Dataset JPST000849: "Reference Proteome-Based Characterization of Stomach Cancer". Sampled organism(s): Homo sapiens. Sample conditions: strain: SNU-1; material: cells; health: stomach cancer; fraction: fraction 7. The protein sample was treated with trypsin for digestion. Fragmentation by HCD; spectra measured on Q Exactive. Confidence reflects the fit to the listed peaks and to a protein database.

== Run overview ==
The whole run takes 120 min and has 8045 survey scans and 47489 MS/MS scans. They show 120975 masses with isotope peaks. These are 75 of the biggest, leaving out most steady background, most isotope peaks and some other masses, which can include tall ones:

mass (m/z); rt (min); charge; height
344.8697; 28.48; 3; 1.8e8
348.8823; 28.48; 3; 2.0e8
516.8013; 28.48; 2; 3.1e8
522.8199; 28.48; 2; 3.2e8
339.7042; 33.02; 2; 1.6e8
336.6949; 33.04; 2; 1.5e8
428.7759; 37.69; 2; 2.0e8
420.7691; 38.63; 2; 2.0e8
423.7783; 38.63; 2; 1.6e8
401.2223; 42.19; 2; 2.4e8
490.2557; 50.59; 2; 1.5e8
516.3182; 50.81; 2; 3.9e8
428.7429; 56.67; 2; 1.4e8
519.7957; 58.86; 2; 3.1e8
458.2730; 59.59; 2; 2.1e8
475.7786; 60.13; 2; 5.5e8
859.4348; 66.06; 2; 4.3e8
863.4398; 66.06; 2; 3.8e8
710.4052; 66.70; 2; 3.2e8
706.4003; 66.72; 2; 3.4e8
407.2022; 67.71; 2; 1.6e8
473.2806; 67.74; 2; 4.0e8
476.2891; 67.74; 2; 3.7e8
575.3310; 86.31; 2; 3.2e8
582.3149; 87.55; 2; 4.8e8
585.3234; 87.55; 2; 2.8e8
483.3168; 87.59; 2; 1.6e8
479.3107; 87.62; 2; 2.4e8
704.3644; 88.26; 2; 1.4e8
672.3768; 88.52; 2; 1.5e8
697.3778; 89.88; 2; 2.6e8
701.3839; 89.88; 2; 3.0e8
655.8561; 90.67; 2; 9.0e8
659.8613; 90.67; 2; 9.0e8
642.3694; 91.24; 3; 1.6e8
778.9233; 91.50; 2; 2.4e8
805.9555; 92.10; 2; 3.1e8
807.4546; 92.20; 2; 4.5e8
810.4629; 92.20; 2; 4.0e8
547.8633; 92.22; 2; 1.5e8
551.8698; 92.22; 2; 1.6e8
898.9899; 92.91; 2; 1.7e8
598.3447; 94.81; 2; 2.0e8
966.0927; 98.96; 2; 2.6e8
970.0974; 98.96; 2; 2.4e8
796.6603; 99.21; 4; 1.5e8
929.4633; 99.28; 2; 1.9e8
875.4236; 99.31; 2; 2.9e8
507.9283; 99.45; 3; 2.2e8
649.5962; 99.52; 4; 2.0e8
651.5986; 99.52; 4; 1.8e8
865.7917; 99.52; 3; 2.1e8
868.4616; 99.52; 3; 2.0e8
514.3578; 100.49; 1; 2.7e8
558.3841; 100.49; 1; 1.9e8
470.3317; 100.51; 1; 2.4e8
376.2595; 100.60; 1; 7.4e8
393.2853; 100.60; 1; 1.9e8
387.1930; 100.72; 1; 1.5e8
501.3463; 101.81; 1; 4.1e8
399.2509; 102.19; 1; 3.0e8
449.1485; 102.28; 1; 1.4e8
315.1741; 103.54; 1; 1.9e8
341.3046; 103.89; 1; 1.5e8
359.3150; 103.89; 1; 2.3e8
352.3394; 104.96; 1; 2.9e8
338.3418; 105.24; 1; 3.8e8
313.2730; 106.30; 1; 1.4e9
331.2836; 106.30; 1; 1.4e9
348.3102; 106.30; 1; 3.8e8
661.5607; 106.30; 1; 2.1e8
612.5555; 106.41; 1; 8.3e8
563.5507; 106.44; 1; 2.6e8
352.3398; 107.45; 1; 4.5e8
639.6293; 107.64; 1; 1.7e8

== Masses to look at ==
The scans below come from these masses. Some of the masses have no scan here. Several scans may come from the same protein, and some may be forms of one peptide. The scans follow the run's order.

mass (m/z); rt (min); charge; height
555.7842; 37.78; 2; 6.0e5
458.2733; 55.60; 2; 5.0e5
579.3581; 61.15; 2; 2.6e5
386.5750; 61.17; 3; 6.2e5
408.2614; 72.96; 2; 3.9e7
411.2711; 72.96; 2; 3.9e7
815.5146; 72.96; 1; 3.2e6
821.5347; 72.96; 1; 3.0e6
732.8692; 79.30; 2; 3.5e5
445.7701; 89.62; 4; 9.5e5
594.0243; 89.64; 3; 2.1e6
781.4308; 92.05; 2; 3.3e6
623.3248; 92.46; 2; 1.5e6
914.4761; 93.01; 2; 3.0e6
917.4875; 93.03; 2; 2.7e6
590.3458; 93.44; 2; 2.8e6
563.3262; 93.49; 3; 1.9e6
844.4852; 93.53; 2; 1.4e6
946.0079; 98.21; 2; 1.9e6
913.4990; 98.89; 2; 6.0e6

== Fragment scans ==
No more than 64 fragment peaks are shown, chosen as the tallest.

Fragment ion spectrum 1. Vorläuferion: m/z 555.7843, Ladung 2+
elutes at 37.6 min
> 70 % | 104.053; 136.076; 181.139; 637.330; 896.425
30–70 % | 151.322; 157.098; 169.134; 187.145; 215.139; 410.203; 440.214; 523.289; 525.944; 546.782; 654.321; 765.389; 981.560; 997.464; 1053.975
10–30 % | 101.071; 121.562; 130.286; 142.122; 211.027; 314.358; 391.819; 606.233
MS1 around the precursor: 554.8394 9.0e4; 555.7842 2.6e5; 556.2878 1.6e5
Peak labels: y1 181.139, y3 410.203, y4 523.289, y5 637.330, y6 765.389, y7 896.425, y8 997.464, b2 215.139, y7-NH3++ 440.214, a2 187.145, precursor-H2O++ 546.782, immonium Q 101.071, immonium M 104.053
Putative peptide: LTMQNLNDR(+6.02) (prob. 60%); ITMQNLNDR(+6.02) (prob. 25%)

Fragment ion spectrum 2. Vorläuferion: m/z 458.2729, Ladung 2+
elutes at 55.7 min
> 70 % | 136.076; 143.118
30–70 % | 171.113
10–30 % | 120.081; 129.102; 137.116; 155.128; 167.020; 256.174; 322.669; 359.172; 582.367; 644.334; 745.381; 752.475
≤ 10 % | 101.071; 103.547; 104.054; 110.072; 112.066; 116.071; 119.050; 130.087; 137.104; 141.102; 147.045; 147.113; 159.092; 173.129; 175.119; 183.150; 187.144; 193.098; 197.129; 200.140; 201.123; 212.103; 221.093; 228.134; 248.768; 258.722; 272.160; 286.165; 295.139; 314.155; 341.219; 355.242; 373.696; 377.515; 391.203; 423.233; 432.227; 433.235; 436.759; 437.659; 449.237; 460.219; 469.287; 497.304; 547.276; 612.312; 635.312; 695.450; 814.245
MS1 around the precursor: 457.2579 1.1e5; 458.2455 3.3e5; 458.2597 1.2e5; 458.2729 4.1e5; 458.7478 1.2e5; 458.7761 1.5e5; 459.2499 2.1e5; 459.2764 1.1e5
Peak labels: y1 155.128, y2 256.174, y3 355.242, y4 469.287, y5 582.367, y6 695.450, y7 752.475, b2 221.093, y1-H2O 137.116, a2 193.098, internal-LLN 341.219, immonium Y 136.076
Putative peptide: YGLLNVTK(+8.01) (prob. 99%)

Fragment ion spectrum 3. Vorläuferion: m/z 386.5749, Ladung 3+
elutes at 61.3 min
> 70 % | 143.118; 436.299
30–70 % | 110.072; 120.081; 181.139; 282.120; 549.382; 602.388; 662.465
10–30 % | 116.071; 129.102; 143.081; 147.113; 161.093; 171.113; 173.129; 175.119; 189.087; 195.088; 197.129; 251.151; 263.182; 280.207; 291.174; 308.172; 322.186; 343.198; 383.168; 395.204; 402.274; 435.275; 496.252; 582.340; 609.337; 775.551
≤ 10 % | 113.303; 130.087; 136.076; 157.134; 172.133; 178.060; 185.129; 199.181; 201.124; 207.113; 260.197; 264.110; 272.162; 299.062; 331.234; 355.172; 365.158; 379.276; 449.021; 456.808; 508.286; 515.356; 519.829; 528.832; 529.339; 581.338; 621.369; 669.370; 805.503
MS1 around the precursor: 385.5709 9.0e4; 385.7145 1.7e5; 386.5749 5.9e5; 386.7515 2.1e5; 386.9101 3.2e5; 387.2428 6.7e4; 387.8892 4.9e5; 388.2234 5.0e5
Peak labels: y1 181.139, y2 280.207, y3 379.276, y4 436.299, y5 549.382, y6 662.465, y7 775.551, y8++ 456.808, y10++ 528.832, b2 189.087, b4 383.168, b5 496.252, b6 609.337, y2-NH3 263.182, y10-H2O++ 519.829, b4-H2O 365.158, a2 161.093, a4 355.172, a6 581.338, internal-LG-CO 143.118, internal-LG 171.113, internal-GH 195.088, internal-HL 251.151, internal-SGH-H2O 264.110, internal-SGH 282.120, internal-GHL 308.172, internal-SGHL 395.204, immonium H 110.072
Putative peptide: TSGHLLLGVVR(+6.02) (prob. 99%)

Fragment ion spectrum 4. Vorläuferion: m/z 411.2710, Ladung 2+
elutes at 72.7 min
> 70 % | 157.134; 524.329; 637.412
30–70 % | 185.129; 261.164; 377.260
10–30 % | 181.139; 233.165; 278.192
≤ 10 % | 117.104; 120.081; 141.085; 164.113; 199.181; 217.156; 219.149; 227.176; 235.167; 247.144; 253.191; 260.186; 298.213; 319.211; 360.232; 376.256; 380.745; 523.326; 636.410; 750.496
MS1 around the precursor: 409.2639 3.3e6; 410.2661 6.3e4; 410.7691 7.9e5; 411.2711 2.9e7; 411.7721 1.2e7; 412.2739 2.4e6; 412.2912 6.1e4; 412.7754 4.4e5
Peak labels: y1 181.139, y2 278.192, y3 377.260, y4 524.329, y5 637.412, y5++ 319.211, y6 750.496, b2 185.129, b3 298.213, y1-NH3 164.113, y2-NH3 261.164, y3-NH3 360.232, a2 157.134, internal-LL-CO 199.181, internal-FV-CO 219.149, internal-LL 227.176, internal-FV 247.144, immonium F 120.081
Putative peptide: ALLFVPR(+6.02) (prob. 98%)

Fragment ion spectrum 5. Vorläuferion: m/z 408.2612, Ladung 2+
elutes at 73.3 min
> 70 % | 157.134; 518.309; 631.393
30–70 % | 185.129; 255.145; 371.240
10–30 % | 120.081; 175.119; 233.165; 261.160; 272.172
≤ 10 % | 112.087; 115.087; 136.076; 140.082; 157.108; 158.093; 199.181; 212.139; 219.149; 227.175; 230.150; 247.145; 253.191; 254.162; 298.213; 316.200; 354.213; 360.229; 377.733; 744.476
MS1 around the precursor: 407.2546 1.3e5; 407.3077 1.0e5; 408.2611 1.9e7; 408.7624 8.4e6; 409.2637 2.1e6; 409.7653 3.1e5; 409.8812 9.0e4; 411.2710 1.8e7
Relative to scan 4, the neutral mass is about 6.02 Da lighter. The peaks in common include that scan's b2 and b3. Shifted by that mass: scan 4's y1 to 175.119, y2 to 272.172, y3 to 371.240, y4 to 518.309, y5 to 631.393.
Peak labels: y1 175.119, y2 272.172, y3 371.240, y4 518.309, y5 631.393, y5++ 316.200, y6 744.476, b2 185.129, b3 298.213, y1-H2O 157.108, y1-NH3 158.093, y2-H2O 254.162, y2-NH3 255.145, y3-NH3 354.213, a2 157.134, internal-LL-CO 199.181, internal-FV-CO 219.149, internal-LL 227.175, internal-LF-CO 233.165, internal-FV 247.145, internal-LF 261.160, internal-LFV 360.229, immonium R-NH3 112.087, immonium F 120.081
Putative peptide: ALLFVPR (prob. 98%)

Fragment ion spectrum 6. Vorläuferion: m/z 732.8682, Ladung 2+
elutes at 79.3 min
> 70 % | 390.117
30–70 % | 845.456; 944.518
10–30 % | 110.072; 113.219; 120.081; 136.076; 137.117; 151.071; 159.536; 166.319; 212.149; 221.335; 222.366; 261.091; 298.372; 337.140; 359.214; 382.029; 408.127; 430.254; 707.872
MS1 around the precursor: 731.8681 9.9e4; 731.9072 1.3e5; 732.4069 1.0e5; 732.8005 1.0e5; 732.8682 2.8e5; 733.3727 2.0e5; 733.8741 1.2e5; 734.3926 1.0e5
Peak labels: y2 212.149, y3 359.214, y4 430.254, y9 845.456, y10 944.518, b2 261.091, b3 408.127, y1-H2O 137.117, b3-H2O 390.117, immonium F 120.081
Putative peptide: EMM(+15.99)LVTSGAVAFGK(+8.01) (prob. 95%); EM(+15.99)MLVTSGAVAFGK(+8.01) (prob. 5%)

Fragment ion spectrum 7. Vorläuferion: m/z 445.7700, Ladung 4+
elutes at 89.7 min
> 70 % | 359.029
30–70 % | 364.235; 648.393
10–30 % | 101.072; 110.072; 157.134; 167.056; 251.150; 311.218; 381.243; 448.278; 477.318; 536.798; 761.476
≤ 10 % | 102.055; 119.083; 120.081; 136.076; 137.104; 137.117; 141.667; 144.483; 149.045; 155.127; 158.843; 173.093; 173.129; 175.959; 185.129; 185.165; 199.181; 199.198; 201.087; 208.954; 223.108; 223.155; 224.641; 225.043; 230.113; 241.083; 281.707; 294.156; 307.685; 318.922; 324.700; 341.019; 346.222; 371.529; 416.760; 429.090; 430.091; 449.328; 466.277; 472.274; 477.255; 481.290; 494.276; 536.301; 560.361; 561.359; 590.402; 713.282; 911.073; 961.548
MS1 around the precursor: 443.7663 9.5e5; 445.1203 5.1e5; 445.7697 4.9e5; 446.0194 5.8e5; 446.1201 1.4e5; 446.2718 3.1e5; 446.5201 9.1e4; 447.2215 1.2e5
Peak labels: y1 155.127, y3 311.218, y4 448.278, y4++ 224.641, y5 561.359, y6 648.393, y6++ 324.700, y7 761.476, y7++ 381.243, y8++ 416.760, y9 961.548, b3 364.235, b4 477.318, b5 590.402, y1-H2O 137.117, y9-H2O++ 472.274, y10-H2O++ 536.301, y10-NH3++ 536.798, a2 199.181, internal-AL-CO 157.134, internal-EA-CO 173.093, internal-AL 185.129, internal-EA 201.087, internal-LH-CO 223.155, internal-TQ 230.113, internal-LH 251.150, internal-HGV 294.156, immonium Q 101.072, immonium E 102.055, immonium H 110.072
Putative peptide: ILHLLTQEALSIHGVK(+8.01) (prob. 99%)

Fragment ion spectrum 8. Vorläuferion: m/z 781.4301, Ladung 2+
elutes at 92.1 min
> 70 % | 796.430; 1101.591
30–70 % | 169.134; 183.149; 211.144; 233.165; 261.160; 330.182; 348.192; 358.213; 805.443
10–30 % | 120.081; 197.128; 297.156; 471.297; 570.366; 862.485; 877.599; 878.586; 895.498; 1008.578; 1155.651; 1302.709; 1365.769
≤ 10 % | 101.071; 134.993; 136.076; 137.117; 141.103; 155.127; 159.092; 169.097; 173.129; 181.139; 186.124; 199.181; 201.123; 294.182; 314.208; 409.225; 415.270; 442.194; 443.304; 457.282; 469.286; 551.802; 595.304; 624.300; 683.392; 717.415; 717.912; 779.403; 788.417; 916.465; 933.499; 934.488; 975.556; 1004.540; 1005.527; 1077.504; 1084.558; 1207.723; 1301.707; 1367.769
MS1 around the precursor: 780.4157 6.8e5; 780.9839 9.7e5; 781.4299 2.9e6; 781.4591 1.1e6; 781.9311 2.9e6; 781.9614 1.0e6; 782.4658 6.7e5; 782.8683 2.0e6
Peak labels: y1 181.139, y3 409.225, y4 595.304, y6 805.443, y7 933.499, y8 1004.540, y9 1101.591, y11 1301.707, b2 261.160, b3 348.192, y6-NH3 788.417, y9-NH3 1084.558, b3-H2O 330.182, a2 233.165, internal-PAQ 297.156, immonium Q 101.071, immonium F 120.081, immonium W 159.092, y11 M+1 1302.709
Putative peptide: LFSLPAQPLWNNR(+6.02) (prob. 99%)

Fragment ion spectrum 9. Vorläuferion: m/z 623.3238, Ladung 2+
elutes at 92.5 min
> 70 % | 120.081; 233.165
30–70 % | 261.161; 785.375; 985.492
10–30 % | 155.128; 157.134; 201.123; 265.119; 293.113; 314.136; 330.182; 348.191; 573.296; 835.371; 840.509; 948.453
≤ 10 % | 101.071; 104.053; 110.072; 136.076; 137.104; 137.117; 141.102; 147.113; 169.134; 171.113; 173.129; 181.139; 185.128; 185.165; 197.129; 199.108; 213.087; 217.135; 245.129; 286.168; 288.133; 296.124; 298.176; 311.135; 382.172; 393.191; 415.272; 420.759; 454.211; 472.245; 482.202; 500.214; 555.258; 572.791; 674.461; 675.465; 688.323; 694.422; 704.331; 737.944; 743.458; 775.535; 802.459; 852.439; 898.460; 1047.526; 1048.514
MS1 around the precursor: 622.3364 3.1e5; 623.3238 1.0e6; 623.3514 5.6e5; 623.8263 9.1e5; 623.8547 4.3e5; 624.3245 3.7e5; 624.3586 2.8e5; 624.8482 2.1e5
Peak labels: y1 155.128, y2 286.168, y3 472.245, y4 573.296, y5 688.323, y6 785.375, y6++ 393.191, y7 898.460, y8 985.492, b2 261.161, b3 348.191, y1-H2O 137.117, b3-H2O 330.182, a2 233.165, internal-LS-CO 173.129, internal-LS 201.123, internal-PD 213.087, internal-TW 288.133, internal-PDT-H2O 296.124, internal-SLP 298.176, internal-PDT 314.136, internal-PDTW 500.214, immonium M 104.053, immonium F 120.081
Putative peptide: FLSLPDTWMK(+8.01) (prob. 99%)

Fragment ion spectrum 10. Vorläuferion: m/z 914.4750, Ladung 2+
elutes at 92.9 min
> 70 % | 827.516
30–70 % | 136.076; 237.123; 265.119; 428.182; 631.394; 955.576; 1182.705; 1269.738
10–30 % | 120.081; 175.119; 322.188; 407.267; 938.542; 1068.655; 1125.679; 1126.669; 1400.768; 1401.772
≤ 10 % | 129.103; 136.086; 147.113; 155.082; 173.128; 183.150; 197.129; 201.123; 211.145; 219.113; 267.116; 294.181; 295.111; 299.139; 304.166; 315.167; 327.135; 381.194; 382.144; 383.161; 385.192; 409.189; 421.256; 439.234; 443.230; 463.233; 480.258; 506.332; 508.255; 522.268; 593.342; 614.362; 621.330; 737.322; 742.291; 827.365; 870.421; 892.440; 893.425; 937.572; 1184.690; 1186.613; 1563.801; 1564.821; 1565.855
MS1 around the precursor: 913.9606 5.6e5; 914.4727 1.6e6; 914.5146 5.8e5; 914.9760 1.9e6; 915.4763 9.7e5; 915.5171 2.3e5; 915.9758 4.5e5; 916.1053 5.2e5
Peak labels: y1 175.119, y2 322.188, y3 421.256, y5 631.394, y7 827.516, y8 955.576, y9 1068.655, y10 1125.679, y11 1182.705, y12 1269.738, y13 1400.768, b2 265.119, b3 428.182, y5-NH3 614.362, y8-NH3 938.542, b7-H2O 742.291, a2 237.123, internal-PI-CO 183.150, internal-PV 197.129, internal-PI 211.145, internal-YM-CO 267.116, internal-PVP 294.181, internal-YM 295.111, internal-YY-CO 299.139, internal-SGGL 315.167, internal-YY 327.135, internal-YMS 382.144, internal-PVPI 407.267, internal-PVPIV 506.332, immonium F 120.081, immonium Y 136.076, y13 M+1 1401.772
Putative peptide: TYYMSGGLQPVPIVFR (prob. 99%)

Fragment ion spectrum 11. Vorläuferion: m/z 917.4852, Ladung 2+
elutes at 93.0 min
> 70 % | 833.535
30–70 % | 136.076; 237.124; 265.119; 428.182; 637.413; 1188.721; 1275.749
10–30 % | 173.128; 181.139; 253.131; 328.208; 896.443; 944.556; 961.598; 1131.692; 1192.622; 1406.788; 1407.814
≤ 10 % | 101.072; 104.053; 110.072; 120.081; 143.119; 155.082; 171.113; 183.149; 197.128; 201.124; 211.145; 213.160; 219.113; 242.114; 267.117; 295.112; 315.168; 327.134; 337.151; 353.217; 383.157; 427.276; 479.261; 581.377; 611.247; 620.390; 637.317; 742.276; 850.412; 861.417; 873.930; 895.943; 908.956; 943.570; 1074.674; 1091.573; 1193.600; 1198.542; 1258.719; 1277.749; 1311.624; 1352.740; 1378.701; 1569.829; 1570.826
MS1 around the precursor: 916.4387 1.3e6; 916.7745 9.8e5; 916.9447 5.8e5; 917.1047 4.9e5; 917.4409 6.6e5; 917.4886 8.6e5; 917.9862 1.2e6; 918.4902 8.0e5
Compared with scan 10, this peptide measures about 6.02 Da heavier. Recurring here: that scan's b2 and b3. Moved by the same mass: scan 10's y1 to 181.139, y2 to 328.208, y3 to 427.276, y5 to 637.413, y7 to 833.535.
Peak labels: y1 181.139, y2 328.208, y3 427.276, y5 637.413, y7 833.535, y8 961.598, y9 1074.674, y10 1131.692, y11 1188.721, y12 1275.749, y13 1406.788, b2 265.119, b3 428.182, y5-NH3 620.390, y8-NH3 944.556, y12-NH3 1258.719, a2 237.124, internal-GL-CO 143.119, internal-GL 171.113, internal-PI-CO 183.149, internal-PV 197.128, internal-PI 211.145, internal-IV 213.160, internal-YM-CO 267.117, internal-YM 295.112, internal-SGGL 315.168, internal-YY 327.134, immonium Q 101.072, immonium M 104.053, immonium F 120.081, immonium Y 136.076
Putative peptide: TYYMSGGLQPVPIVFR(+6.02) (prob. 99%)

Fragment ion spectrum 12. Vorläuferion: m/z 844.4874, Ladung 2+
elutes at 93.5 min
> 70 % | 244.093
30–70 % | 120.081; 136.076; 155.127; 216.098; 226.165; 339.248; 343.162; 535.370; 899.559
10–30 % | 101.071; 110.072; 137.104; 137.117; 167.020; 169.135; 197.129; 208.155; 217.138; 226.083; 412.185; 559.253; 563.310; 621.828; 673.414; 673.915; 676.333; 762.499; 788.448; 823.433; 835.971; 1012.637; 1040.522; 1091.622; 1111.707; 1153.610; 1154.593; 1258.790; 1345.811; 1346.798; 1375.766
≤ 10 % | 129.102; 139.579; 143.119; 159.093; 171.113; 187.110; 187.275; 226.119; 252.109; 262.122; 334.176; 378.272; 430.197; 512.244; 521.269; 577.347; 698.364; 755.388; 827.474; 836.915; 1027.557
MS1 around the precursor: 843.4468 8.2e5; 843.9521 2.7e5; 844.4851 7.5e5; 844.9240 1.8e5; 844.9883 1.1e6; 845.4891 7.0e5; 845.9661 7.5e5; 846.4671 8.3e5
Peak labels: y1 155.127, y2 226.165, y3 339.248, y5 535.370, y7 762.499, y8 899.559, y9 1012.637, y10 1111.707, y11 1258.790, y12 1345.811, y12++ 673.414, b2 244.093, b3 343.162, b4 430.197, b6 676.333, b9 1040.522, b10 1153.610, y1-H2O 137.117, y2-H2O 208.155, b2-H2O 226.083, b4-H2O 412.185, b5-H2O 559.253, b9-NH3++ 512.244, a2 216.098, precursor-NH3++ 835.971, internal-PV-CO 169.135, internal-VS 187.110, internal-PV 197.129, internal-HN 252.109, internal-VSF 334.176, immonium H 110.072, immonium F 120.081, y12++ M+1 673.915
Putative peptide: NEVSFVIHNLPVLAK(+8.01) (prob. 99%)

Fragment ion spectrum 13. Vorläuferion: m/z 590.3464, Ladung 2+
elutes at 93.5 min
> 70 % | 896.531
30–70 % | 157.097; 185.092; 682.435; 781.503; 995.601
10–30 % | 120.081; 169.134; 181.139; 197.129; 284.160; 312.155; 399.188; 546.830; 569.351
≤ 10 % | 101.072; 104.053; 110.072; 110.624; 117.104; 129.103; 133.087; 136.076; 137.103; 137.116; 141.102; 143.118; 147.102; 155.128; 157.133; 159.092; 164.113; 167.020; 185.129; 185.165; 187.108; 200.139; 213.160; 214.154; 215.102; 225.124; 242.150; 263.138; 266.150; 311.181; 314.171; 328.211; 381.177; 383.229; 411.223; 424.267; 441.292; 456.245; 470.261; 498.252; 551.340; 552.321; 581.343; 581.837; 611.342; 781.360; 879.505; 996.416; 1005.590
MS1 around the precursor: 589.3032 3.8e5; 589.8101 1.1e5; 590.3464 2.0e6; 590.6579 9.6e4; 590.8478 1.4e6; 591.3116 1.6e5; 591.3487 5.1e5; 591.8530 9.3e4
Peak labels: y1 181.139, y2 328.211, y3 441.292, y4 569.351, y5 682.435, y6 781.503, y7 896.531, y8 995.601, y9++ 546.830, b2 185.092, b3 284.160, b4 399.188, b5 498.252, b6 611.342, y1-NH3 164.113, y2-NH3 311.181, y3-NH3 424.267, y4-H2O 551.340, y4-NH3 552.321, y7-NH3 879.505, b3-H2O 266.150, b4-H2O 381.177, a2 157.097, a5 470.261, precursor-H2O++ 581.343, precursor-NH3++ 581.837, internal-PV-CO 169.134, internal-VL-CO 185.165, internal-VD-CO 187.108, internal-PV 197.129, internal-VL 213.160, internal-LQ-CO 214.154, internal-VD 215.102, internal-LQ 242.150, internal-PVD 312.155, internal-VDV 314.171, internal-PVDV 411.223, internal-DVLQ 456.245, immonium Q 101.072, immonium F 120.081
Putative peptide: SPVDVLQIFR(+6.02) (prob. 99%)

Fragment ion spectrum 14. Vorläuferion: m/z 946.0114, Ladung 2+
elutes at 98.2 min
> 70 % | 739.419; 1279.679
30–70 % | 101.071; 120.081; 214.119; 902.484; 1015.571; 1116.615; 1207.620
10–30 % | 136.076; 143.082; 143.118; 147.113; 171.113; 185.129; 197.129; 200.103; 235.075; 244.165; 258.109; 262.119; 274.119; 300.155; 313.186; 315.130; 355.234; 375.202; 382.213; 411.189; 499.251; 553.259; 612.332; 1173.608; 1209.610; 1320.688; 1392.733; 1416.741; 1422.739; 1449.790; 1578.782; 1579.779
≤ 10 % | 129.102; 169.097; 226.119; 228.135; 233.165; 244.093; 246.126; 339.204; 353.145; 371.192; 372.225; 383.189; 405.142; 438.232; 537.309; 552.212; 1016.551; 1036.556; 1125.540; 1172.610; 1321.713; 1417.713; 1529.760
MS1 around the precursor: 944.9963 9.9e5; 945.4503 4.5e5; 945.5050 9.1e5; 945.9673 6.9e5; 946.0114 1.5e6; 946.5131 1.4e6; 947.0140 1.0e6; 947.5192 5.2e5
Peak labels: y3 382.213, y6 739.419, y7 902.484, y8 1015.571, y9 1116.615, y10 1279.679, y12 1449.790, b2 185.129, b3 313.186, b5 499.251, b6 612.332, internal-GI-CO 143.118, internal-GI 171.113, internal-AQ 200.103, internal-IN 228.135, internal-QE 258.109, internal-EGI 300.155, internal-QEG 315.130, internal-FIN 375.202, immonium Q 101.071, immonium F 120.081, immonium Y 136.076
Putative peptide: LAQEGIYTLYPFINSR(+6.02) (prob. 99%)

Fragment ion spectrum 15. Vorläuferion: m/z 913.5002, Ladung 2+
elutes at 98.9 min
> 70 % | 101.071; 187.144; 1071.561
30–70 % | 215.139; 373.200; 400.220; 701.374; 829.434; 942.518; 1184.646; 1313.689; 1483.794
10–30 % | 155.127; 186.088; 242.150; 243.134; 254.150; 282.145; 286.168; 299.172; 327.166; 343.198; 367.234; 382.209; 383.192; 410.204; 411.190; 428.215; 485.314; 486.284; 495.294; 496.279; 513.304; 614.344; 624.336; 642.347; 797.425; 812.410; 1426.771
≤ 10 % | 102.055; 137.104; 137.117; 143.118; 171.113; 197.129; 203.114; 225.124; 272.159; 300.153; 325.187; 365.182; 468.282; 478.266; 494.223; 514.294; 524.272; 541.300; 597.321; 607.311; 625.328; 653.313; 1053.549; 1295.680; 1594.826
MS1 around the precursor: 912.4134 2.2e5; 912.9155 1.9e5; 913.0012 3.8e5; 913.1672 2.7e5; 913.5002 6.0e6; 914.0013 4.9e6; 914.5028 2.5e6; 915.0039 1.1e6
Peak labels: y1 155.127, y2 286.168, y3 373.200, y4 486.284, y5 614.344, y6 701.374, y7 829.434, y8 942.518, y9 1071.561, y10 1184.646, y11 1313.689, y12 1426.771, y13 1483.794, b2 215.139, b3 343.198, b4 400.220, b5 513.304, b6 642.347, y1-H2O 137.117, y5-NH3 597.321, y7-NH3 812.410, y9-H2O 1053.549, y11-H2O 1295.680, y14-NH3 1594.826, y14-H2O++ 797.425, b2-H2O 197.129, b3-H2O 325.187, b4-H2O 382.209, b4-NH3 383.192, b5-H2O 495.294, b5-NH3 496.279, b6-H2O 624.336, a2 187.144, internal-GL-CO 143.118, internal-GL 171.113, internal-QG 186.088, internal-LE-H2O 225.124, internal-LQ 242.150, internal-LE 243.134, internal-LQG 299.172, internal-QGLE 428.215, immonium Q 101.071, immonium E 102.055
Putative peptide: TLQGLEIELQSQLSMK(+8.01) (prob. 60%); TIQGLEIELQSQLSMK(+8.01) (prob. 25%)

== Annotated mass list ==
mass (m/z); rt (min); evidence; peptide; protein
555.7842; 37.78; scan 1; LTMQNLNDR(+6.02) (I or L uncertain); KRT19 (or a close relative)
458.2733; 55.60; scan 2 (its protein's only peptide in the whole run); YGLLNVTK(+8.01); ARHGAP12 (rests on one peptide)
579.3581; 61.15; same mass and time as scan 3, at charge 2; TSGHLLLGVVR(+6.02); RAD21 (or a close relative)
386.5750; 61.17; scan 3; TSGHLLLGVVR(+6.02); RAD21 (or a close relative)
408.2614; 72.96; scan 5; ALLFVPR; HSP90AA1 (or a close relative)
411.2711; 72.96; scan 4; ALLFVPR(+6.02); HSP90AA1 (or a close relative)
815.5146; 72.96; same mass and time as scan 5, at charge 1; ALLFVPR; HSP90AA1 (or a close relative)
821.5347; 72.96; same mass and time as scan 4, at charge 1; ALLFVPR(+6.02); HSP90AA1 (or a close relative)
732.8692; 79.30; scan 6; EMM(+15.99)LVTSGAVAFGK(+8.01) (site uncertain); ALDH18A1
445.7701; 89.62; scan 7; ILHLLTQEALSIHGVK(+8.01); ALDH18A1
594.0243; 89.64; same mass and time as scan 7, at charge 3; ILHLLTQEALSIHGVK(+8.01); ALDH18A1
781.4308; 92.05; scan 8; LFSLPAQPLWNNR(+6.02); RAD21
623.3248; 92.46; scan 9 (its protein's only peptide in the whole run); FLSLPDTWMK(+8.01); CDC23 (rests on one peptide)
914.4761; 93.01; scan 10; TYYMSGGLQPVPIVFR; PDHB
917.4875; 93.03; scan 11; TYYMSGGLQPVPIVFR(+6.02); PDHB
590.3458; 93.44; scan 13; SPVDVLQIFR(+6.02); PARP4
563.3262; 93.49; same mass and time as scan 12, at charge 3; NEVSFVIHNLPVLAK(+8.01); SEPHS1
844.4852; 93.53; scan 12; NEVSFVIHNLPVLAK(+8.01); SEPHS1
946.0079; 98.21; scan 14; LAQEGIYTLYPFINSR(+6.02); NSUN2
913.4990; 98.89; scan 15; TLQGLEIELQSQLSMK(+8.01) (I or L uncertain); KRT19 (or a close relative)

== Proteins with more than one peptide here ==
- Scans 1 and 15: 2 peptides of Keratin, type I cytoskeletal 19 (KRT19, P08727). These scans cover residues 82-90 and 302-317 of its 400 residues. Each could also come from a close relative.
- Scans 3 and 8: 2 peptides of Double-strand-break repair protein rad21 homolog (RAD21, O60216). These scans cover residues 55-65 and 372-384 of its 631 residues. 1 of the peptides could also come from a close relative.
- Scans 6 and 7: 2 peptides of Delta-1-pyrroline-5-carboxylate synthase (ALDH18A1, P54886). These scans cover residues 111-124 and 515-530 of its 795 residues.